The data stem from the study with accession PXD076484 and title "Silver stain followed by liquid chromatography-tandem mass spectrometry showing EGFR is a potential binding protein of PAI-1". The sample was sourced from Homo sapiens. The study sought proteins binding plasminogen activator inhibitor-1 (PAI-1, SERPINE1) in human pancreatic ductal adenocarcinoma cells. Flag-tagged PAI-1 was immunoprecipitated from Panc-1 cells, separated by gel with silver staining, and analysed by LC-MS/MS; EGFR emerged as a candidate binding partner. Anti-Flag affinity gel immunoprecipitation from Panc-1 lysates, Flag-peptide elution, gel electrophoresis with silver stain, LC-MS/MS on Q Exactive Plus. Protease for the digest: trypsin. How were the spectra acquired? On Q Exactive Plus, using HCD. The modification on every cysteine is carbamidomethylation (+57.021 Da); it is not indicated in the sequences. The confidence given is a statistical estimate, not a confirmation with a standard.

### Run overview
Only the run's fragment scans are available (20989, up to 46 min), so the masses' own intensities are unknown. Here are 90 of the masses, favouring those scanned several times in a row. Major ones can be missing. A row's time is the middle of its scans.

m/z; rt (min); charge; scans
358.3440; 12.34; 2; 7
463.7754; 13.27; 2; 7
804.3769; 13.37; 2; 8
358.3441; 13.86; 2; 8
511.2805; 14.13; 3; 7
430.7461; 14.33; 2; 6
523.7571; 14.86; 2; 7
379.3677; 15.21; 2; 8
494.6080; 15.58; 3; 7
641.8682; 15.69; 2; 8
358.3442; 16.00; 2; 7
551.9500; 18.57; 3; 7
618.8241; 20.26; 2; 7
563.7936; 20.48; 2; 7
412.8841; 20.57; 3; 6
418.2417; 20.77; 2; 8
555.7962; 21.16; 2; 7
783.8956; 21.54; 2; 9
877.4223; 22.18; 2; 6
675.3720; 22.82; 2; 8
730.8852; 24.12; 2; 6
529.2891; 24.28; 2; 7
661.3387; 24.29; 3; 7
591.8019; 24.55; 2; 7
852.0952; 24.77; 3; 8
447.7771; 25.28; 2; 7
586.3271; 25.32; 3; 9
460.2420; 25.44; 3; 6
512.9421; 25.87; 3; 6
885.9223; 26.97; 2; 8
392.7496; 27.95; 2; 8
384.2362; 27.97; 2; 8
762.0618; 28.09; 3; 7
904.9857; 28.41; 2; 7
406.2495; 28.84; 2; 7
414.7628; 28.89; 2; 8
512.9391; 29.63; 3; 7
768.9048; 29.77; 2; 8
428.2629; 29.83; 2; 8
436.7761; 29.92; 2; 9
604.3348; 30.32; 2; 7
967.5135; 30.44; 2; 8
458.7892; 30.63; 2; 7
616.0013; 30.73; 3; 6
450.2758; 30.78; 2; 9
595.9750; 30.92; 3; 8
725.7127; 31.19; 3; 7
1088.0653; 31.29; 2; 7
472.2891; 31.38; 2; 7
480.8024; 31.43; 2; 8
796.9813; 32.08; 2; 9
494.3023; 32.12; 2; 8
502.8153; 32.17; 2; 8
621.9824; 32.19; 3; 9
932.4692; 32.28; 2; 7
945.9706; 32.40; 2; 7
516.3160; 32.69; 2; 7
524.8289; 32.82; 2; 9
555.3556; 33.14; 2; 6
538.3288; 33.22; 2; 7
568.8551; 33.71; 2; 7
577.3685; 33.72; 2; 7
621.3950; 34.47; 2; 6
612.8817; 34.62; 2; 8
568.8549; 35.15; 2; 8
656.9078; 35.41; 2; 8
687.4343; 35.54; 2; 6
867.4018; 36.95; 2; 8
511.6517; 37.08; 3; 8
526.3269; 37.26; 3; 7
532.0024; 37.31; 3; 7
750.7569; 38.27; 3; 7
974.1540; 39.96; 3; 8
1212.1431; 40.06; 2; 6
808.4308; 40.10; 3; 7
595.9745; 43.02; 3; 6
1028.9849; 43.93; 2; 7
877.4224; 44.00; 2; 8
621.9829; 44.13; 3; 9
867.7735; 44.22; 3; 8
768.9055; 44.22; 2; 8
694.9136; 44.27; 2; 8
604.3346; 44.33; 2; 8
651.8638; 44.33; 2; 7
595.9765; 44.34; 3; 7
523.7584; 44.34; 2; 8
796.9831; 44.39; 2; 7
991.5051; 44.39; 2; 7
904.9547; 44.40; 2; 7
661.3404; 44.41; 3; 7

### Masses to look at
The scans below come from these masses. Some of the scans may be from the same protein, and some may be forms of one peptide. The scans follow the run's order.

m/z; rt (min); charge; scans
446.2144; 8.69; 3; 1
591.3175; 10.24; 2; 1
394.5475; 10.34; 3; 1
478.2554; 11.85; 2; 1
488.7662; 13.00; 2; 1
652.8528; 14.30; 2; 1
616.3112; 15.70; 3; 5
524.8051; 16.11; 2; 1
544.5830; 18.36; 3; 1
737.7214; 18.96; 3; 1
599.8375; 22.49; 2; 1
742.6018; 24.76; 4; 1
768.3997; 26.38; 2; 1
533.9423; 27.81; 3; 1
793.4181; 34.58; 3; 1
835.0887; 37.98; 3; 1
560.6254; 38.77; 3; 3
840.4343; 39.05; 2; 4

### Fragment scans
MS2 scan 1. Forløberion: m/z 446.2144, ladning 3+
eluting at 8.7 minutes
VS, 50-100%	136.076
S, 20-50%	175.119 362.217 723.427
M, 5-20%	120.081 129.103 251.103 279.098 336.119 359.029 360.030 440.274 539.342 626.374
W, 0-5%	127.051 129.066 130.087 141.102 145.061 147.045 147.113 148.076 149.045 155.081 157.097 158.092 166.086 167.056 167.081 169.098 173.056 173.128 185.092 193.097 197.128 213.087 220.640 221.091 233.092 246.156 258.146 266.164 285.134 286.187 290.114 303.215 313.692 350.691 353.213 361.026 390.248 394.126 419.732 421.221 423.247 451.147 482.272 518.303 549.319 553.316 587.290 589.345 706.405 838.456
Fragment matches: Imm-Y (136.076); GD-CO internal (145.061); PS-CO internal (157.097); y1-NH3 (158.092); PS-H2O internal (167.081); GD internal (173.056); y1 (175.119); PS internal (185.092); a2 (193.097); DP internal (213.087); y3²⁺ (220.640); b2 (221.091); DY-CO internal (251.103); HK internal (266.164); DY internal (279.098); y2-NH3 (286.187); y2 (303.215); y5²⁺ (313.692); b3 (336.119); y6-H2O²⁺ (353.213); y6²⁺ (362.217); DYD internal (394.126); y7²⁺ (419.732); PSVH internal (421.221); y3-NH3 (423.247); y3 (440.274); GDYD internal (451.147); y4 (539.342); PSVHK internal (549.319); y10²⁺ (587.290); y5 (626.374); y6-NH3 (706.405); y6 (723.427); y7 (838.456)
Sequence: YGDYDPSVHKR, probability 99%

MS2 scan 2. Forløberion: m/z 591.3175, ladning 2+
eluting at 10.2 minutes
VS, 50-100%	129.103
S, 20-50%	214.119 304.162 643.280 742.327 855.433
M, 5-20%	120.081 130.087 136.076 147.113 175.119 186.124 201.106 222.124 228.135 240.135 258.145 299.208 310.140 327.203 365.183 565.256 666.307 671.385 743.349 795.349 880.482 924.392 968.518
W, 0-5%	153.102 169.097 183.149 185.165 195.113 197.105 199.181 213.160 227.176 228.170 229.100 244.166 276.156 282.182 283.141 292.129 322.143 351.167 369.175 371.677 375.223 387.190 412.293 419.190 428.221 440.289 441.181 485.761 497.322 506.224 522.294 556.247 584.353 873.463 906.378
Fragment matches: y1 (175.119); a3 (186.124); b3 (214.119); a4 (299.208); y2 (304.162); y5²⁺ (322.143); b4 (327.203); y6²⁺ (371.677); a5 (412.293); y3 (419.190); y7²⁺ (428.221); b5 (440.289); y4 (556.247); y5 (643.280); y7 (855.433); y8 (968.518)
Sequence: GGVILVSHDER, probability 99%

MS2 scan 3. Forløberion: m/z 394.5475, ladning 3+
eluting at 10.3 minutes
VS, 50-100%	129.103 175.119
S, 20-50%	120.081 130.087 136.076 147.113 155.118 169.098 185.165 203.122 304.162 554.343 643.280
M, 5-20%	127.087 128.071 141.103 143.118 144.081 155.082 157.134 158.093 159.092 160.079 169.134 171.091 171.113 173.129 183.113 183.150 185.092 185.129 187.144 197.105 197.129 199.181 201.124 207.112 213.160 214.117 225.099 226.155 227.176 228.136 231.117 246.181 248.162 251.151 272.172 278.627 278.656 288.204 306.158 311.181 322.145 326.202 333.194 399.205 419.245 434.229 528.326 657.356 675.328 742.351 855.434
Same neutral mass as scan 2, in a different charge state and at about the same time. The peaks in common include that scan's b3, y1, y2, y5, y5²⁺ and y7.
Fragment matches: y1-NH3 (158.093); y1 (175.119); b3 (214.117); y4²⁺ (278.627); y2 (304.162); y5²⁺ (322.145); y5 (643.280); y6 (742.351); y7 (855.434)
Sequence: GGVILVSHDER, probability 99%

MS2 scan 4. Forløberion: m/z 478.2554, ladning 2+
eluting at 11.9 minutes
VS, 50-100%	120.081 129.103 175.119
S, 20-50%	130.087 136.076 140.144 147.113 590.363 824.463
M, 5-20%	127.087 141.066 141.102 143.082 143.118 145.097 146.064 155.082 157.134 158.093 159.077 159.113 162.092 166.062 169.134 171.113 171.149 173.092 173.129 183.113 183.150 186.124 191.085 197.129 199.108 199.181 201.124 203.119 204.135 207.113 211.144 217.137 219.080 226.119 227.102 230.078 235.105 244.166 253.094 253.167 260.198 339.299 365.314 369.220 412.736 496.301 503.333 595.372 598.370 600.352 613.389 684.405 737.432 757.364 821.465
Fragment matches: Imm-F (120.081); y1-NH3 (158.093); y1 (175.119); a2 (191.085); b2 (219.080); y6²⁺ (369.220); y7²⁺ (412.736); y4 (503.333); y5 (590.363); y6 (737.432); y7 (824.463)
Sequence: MSFSSLKR, probability 99%

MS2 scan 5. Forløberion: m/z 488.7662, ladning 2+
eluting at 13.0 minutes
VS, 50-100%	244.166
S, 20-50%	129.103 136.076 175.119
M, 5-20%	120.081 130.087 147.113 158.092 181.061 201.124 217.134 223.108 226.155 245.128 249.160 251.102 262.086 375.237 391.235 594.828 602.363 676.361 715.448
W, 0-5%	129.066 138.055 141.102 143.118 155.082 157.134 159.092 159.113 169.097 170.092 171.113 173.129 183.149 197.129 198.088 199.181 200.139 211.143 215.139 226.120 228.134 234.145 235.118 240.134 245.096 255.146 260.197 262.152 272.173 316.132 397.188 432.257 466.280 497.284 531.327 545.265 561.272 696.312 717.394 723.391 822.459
Fragment matches: y1-NH3 (158.092); Imm-W (159.092); y1 (175.119); y2-NH3 (245.128); y2 (262.152); y4 (432.257); y5 (531.327); b5 (545.265); y6 (717.394)
Sequence: ASTWVVASR, probability 80%; else NM[+15.9949]INIISR, probability 10%
The fragments do not clearly separate these candidates.

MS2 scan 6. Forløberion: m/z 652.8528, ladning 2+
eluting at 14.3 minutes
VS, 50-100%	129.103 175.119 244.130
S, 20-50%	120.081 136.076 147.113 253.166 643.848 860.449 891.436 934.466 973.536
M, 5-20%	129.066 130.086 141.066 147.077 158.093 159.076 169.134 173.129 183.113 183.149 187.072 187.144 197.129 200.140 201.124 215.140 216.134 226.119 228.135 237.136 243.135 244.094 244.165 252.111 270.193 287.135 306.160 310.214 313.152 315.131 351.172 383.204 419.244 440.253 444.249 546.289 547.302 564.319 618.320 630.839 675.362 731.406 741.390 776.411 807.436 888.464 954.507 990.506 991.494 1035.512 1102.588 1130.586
Fragment matches: Imm-F (120.081); y1-NH3 (158.093); y1 (175.119); b2-NH3 (253.166); b2 (270.193); y2-NH3 (287.135); y4 (564.319); precursor-H2O²⁺ (643.848); b7 (741.390); b8 (888.464); y8 (934.466); y9 (1035.512); a10 (1102.588); b10 (1130.586)
Sequence: IRTPSGEFLER, probability 99%
Probable co-eluting peptide: ADQVDTQQLMR, 2+, precursor 652.82. Ions: b2 (187.072); y2 (306.160); b3 (315.131); y3 (419.244); y4 (547.302); y5 (675.362); y6 (776.411); y7 (891.436); y8 (990.506)

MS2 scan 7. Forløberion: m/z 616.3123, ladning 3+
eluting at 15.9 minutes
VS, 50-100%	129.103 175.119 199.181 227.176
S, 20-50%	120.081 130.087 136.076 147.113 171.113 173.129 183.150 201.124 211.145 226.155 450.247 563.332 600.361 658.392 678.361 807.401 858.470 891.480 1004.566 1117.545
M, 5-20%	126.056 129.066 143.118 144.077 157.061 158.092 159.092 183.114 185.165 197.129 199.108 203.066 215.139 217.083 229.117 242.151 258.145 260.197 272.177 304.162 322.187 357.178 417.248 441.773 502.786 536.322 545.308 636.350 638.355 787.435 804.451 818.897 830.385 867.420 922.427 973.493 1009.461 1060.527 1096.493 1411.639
Fragment matches: Imm-F (120.081); y1-NH3 (158.092); y1 (175.119); a2 (183.150); b2 (211.145); y2 (322.187); DIQ internal (357.178); y3 (450.247); y4 (563.332); PPKSEV internal (638.355); y5 (678.361); y6 (807.401); y14²⁺ (818.897); y15²⁺ (867.420); y7 (922.427); y8 (1009.461); y9 (1096.493); y12 (1411.639)
Sequence: LPPKSEVSSDEDIQFR, probability 99%

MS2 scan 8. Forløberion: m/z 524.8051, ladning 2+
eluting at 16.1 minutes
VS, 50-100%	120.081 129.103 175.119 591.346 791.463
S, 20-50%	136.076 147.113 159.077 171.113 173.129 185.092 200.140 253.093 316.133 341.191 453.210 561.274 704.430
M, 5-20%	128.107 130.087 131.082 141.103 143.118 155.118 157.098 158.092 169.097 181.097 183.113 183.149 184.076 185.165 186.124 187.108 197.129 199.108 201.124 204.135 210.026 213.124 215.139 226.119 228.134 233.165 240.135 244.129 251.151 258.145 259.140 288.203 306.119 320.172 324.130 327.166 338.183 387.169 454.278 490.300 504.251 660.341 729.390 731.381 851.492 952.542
Fragment matches: a2 (131.082); y1-NH3 (158.092); b2 (159.077); y1 (175.119); GVS-H2O internal (226.119); b3-H2O (240.135); GVS internal (244.129); b3 (258.145); y2-NH3 (259.140); b4-H2O (327.166); y4 (490.300); y5 (591.346); y6 (704.430); y7 (791.463)
Sequence: TGVSITTLTR, probability 99%

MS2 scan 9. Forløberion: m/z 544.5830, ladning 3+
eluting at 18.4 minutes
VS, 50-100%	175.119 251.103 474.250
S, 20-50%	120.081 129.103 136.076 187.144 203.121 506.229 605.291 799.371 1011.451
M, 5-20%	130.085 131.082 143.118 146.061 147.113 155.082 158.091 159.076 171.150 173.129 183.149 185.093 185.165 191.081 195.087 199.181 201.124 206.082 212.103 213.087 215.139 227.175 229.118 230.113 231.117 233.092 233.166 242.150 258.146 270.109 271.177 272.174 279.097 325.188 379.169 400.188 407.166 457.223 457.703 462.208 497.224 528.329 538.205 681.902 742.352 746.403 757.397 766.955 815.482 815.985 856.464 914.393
Fragment matches: Imm-Y (136.076); y1-NH3 (158.091); y1 (175.119); PD-CO internal (185.093); TL-CO internal (187.144); GH internal (195.087); QT-H2O internal (212.103); PD internal (213.087); TL internal (215.139); y4-NH3²⁺ (229.118); QT internal (230.113); a2 (251.103); PDG internal (270.109); b2 (279.097); y7²⁺ (400.188); PDGH internal (407.166); y4-NH3 (457.223); y8²⁺ (457.703); y4 (474.250); y9-H2O²⁺ (497.224); y9²⁺ (506.229); PDGHM internal (538.205); y5 (605.291); y6 (742.352); y7 (799.371); y8 (914.393); y9 (1011.451)
Sequence: DYQTLPDGHMPAMR, probability 99%

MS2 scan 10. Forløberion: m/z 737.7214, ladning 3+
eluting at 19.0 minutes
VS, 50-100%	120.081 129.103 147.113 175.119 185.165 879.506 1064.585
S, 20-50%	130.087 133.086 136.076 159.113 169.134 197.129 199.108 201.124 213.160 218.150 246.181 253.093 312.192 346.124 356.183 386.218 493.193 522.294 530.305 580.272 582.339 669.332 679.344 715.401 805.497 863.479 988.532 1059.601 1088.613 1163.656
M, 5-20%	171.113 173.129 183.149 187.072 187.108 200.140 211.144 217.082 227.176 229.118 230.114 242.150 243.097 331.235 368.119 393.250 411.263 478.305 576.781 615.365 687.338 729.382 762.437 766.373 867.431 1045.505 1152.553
Fragment matches: Imm-F (120.081); y1-H2O (129.103); y1-NH3 (130.087); y1 (147.113); a2 (185.165); y2-H2O (200.140); y2-NH3 (201.124); b2 (213.160); y2 (218.150); y3 (331.235); DHD internal (368.119); y4 (478.305); y9²⁺ (530.305); b10²⁺ (576.781); b5 (580.272); y5 (615.365); b6 (679.344); y6 (762.437); b7 (766.373); y7 (863.479); b15²⁺ (867.431); y9 (1059.601); b10 (1152.553)
Sequence: VLDHDVSKEEPVTFHFLAK, probability 99%
Probable co-eluting peptide: TPIVGQPSIPGGPVR, 2+, precursor 737.92. Ions: y1 (175.119); b2 (199.108); b3 (312.192); b4 (411.263); y6 (582.339); y9 (879.506); y11 (1064.585); y12 (1163.656)

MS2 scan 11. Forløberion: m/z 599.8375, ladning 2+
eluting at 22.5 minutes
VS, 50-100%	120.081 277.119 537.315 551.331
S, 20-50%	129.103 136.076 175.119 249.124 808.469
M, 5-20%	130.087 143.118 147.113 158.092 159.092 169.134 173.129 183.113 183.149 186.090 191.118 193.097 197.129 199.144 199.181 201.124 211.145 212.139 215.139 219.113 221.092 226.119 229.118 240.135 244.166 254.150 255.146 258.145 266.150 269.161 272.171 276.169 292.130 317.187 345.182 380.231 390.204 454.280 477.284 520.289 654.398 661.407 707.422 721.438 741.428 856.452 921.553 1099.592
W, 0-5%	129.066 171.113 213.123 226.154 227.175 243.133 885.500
Fragment matches: y1-H2O (129.103); y1-NH3 (130.087); y1 (147.113); a2 (169.134); b2 (197.129); y2-H2O (226.154); y2 (244.166); y4-NH3 (477.284); y6 (721.438); y7 (808.469); y10 (1099.592)
Sequence: VPHGSQVHLPK, probability 90%

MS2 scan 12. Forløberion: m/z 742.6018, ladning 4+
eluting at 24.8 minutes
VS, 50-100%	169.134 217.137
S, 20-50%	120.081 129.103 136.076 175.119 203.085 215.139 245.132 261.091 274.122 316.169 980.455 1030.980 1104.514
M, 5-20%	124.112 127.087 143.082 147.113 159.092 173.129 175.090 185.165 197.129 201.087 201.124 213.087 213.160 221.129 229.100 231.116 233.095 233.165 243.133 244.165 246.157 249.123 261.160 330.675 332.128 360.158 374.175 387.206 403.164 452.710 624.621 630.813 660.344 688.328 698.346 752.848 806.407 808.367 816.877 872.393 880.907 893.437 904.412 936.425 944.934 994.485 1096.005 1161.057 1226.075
Fragment matches: Imm-F (120.081); AA internal (143.082); MA-CO internal (175.090); y1 (175.119); EA internal (201.087); MA internal (203.085); EI-CO internal (215.139); a2 (217.137); FT-CO internal (221.129); ME-CO internal (233.095); IF-CO internal (233.165); EI internal (243.133); b2 (245.132); y2 (246.157); FT internal (249.123); ME internal (261.091); IF internal (261.160); MAA internal (274.122); b3 (316.169); y5²⁺ (330.675); AME internal (332.128); MEI internal (374.175); b4 (387.206); AAME internal (403.164); y7²⁺ (452.710); y10²⁺ (630.813); y5 (660.344); y11²⁺ (688.328); y12²⁺ (752.848); y13-NH3²⁺ (808.367); y13²⁺ (816.877); y14-NH3²⁺ (872.393); y14²⁺ (880.907); y7 (904.412); y15-NH3²⁺ (936.425); y15²⁺ (944.934); y16²⁺ (980.455); y17²⁺ (1030.980); y18-NH3²⁺ (1096.005); y18²⁺ (1104.514); y19²⁺ (1161.057)
Sequence: LMAAMEIFTAQQQEDIKDEDEREAR, probability 99%

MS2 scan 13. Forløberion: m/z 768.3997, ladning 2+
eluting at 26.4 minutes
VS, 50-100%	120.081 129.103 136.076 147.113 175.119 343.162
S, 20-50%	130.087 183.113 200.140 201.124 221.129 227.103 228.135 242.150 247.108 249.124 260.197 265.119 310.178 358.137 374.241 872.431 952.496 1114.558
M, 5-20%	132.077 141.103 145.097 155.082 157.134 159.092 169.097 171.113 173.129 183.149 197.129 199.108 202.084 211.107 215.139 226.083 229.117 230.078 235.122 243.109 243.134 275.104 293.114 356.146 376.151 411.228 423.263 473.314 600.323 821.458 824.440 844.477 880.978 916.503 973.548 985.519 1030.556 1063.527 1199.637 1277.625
Fragment matches: Imm-F (120.081); y1-H2O (129.103); y1-NH3 (130.087); y1 (147.113); a2 (200.140); b2-NH3 (211.107); b2 (228.135); y2 (260.197); b3 (343.162); y3 (374.241); y7²⁺ (411.228); y4 (473.314); y7 (821.458); y8 (952.496); y9-NH3 (1063.527)
Sequence: LNDLQMSNFVNLK, probability 99%
Probable co-eluting peptide: GMLREDAVLEYLK, 2+, precursor 768.91. Ions: y3 (423.263); b8 (872.431); b9 (985.519); b10 (1114.558); b11 (1277.625)

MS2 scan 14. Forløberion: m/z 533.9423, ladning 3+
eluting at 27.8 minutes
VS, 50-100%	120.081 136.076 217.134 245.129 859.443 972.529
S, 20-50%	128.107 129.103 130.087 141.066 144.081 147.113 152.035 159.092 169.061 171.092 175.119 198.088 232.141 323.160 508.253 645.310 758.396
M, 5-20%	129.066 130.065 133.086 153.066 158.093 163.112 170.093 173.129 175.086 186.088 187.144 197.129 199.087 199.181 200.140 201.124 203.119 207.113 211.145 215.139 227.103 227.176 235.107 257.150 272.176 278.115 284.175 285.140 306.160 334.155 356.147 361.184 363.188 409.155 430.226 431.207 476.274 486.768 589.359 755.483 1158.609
Fragment matches: no assignments
Sequence: unassigned

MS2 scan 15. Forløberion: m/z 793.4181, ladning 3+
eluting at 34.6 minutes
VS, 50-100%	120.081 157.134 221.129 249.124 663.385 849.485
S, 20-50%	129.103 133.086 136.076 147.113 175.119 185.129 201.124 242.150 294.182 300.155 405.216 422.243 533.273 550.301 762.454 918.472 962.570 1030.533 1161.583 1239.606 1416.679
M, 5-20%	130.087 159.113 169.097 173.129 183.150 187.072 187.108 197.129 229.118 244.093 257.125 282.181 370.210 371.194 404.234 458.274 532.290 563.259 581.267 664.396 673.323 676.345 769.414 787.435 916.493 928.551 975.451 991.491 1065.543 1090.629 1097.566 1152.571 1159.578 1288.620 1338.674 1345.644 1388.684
Fragment matches: Imm-F (120.081); y1-H2O (129.103); y1-NH3 (130.087); y1 (147.113); a2 (157.134); SV-CO internal (159.113); SV-H2O internal (169.097); LS-CO internal (173.129); b2 (185.129); DA internal (187.072); SV internal (187.108); LS internal (201.124); ID internal (229.118); LQ internal (242.150); NE internal (244.093); QQ internal (257.125); y2 (294.182); b3 (300.155); LQQ internal (370.210); b4 (371.194); y3-H2O (404.234); y3-NH3 (405.216); y3 (422.243); y4-H2O (532.290); y4-NH3 (533.273); y4 (550.301); y5 (663.385); b12²⁺ (673.323); y6 (762.454); y7 (849.485); b8 (916.493); y8 (962.570); b9 (1030.533); y10 (1090.629); y19²⁺ (1097.566); b10 (1159.578); b11 (1288.620); b12 (1345.644); a13 (1388.684); b13 (1416.679)
Sequence: AIDALREFNEEGALSVLQQFK, probability 99%

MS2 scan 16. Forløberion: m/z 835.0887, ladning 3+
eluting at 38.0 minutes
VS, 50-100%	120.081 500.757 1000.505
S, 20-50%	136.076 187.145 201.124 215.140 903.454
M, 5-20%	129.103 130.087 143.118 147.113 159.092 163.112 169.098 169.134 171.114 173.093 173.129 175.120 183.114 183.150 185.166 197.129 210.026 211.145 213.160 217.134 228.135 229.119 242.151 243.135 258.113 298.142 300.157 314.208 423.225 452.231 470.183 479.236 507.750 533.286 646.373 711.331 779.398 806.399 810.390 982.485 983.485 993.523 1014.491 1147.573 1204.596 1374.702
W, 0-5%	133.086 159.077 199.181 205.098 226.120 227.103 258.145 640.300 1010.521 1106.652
Fragment matches: Imm-F (120.081); IG-CO internal (143.118); PA internal (169.098); IG internal (171.114); b2 (173.093); y1 (175.120); DI-CO internal (201.124); FG internal (205.098); GAV internal (228.135); DI internal (229.119); a3 (242.151); PAE internal (298.142); y8²⁺ (452.231); y9²⁺ (500.757); y5 (533.286); y6 (646.373); y7 (806.399); y8 (903.454); b11 (982.485); y9-NH3 (983.485); y9 (1000.505); y10 (1147.573); y11 (1204.596); y13 (1374.702)
Sequence: ATPAEGDIGAVFGLGFPPCLGGPFR, probability 90%

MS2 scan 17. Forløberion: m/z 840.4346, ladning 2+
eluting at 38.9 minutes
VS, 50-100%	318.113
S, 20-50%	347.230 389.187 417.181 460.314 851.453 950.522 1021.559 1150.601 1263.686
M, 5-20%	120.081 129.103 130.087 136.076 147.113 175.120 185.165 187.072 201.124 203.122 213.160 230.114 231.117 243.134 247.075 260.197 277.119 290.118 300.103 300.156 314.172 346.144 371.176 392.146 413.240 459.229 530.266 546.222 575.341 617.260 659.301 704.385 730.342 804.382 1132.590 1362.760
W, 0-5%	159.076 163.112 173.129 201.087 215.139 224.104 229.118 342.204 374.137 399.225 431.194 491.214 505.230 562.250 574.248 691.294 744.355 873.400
Fragment matches: Imm-F (120.081); y1-H2O (129.103); y1-NH3 (130.087); y1 (147.113); a2 (159.076); LS-CO internal (173.129); VI-CO internal (185.165); b2 (187.072); EA internal (201.087); LS internal (201.124); MV-CO internal (203.122); VI internal (213.160); IE-CO internal (215.139); DL internal (229.118); MV internal (231.117); IE internal (243.134); DM internal (247.075); y2 (260.197); FE internal (277.119); a3 (290.118); b3-H2O (300.103); EAV internal (300.156); IEA internal (314.172); b3 (318.113); VIE internal (342.204); DMV internal (346.144); y3 (347.230); FED-H2O internal (374.137); a4 (389.187); FED internal (392.146); VIEA internal (413.240); b4 (417.181); DMVI internal (459.229); y4 (460.314); VFED internal (491.214); FEDL internal (505.230); b5 (530.266); y5 (575.341); y6 (704.385); b7 (730.342); y7 (851.453); y8 (950.522); y9 (1021.559); y10-H2O (1132.590); y10 (1150.601); y11 (1263.686); y12 (1362.760)
Sequence: ADMVIEAVFEDLSLK, probability 99%

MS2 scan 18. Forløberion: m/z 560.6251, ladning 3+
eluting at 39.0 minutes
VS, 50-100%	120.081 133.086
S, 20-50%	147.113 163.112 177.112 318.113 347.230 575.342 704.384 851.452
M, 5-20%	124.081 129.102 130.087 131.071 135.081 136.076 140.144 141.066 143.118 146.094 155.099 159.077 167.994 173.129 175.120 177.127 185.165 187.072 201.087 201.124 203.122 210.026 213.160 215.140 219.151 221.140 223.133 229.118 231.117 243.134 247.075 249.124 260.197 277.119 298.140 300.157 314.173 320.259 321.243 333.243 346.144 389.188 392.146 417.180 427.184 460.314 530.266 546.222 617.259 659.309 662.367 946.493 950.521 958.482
The same neutral mass as scan 17, in a different charge state and at about the same time. Recurring here: scan 17's y1, y2, y3, y4, y5, y6, y7 and y8.
Fragment matches: Imm-F (120.081); y1-H2O (129.102); y1-NH3 (130.087); y1 (147.113); a2 (159.077); b2 (187.072); y2 (260.197); EAV internal (300.157); IEA internal (314.173); b3 (318.113); DMV internal (346.144); y3 (347.230); a4 (389.188); FED internal (392.146); b4 (417.180); y4 (460.314); b5 (530.266); y5 (575.342); b6 (659.309); y6 (704.384); y7 (851.452); y8 (950.521)
Sequence: ADMVIEAVFEDLSLK, probability 99%

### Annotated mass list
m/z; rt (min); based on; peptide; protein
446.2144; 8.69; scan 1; YGDYDPSVHKR; NF2
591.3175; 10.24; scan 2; GGVILVSHDER; ABCF3
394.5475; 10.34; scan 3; GGVILVSHDER; ABCF3
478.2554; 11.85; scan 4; MSFSSLKR; NF2
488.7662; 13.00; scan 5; ASTWVVASR (uncertain); DDX43, if the peptide is right
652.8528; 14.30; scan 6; IRTPSGEFLER; FAF1
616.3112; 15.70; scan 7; LPPKSEVSSDEDIQFR; HADHA
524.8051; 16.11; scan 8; TGVSITTLTR; DDX43
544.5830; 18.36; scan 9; DYQTLPDGHMPAMR; ABLIM1
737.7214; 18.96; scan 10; VLDHDVSKEEPVTFHFLAK; NF2
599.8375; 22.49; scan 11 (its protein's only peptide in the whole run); VPHGSQVHLPK; LENG9 (rests on one peptide)
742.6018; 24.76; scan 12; LMAAMEIFTAQQQEDIKDEDEREAR; FAF1
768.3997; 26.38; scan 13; LNDLQMSNFVNLK; DDX43
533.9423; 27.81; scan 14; not assigned; -
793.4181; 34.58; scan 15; AIDALREFNEEGALSVLQQFK; HNRNPR
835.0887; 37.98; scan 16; ATPAEGDIGAVFGLGFPPCLGGPFR; HADHA
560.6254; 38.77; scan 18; ADMVIEAVFEDLSLK; HADHA
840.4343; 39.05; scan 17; ADMVIEAVFEDLSLK; HADHA

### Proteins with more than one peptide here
- Scans 1, 4 and 10: 3 peptides of Merlin (NF2, P35240). These scans cover residues 9-16, 81-99 and 150-160 of its 595 residues.
- Scans 6 and 12: 2 peptides of FAS-associated factor 1 (FAF1, Q9UNN5). These scans cover residues 480-504 and 578-588 of its 650 residues.
- Scans 7, 16, 17 and 18: 3 peptides of Trifunctional enzyme subunit alpha, mitochondrial (HADHA, P40939). These scans cover residues 441-455, 661-676 and 695-719 of its 763 residues.
- Scans 8 and 13: 2 peptides of Probable ATP-dependent RNA helicase DDX43 (DDX43, Q9NXZ2). These scans cover residues 376-388 and 584-593 of its 648 residues. Scan 5 may belong here too.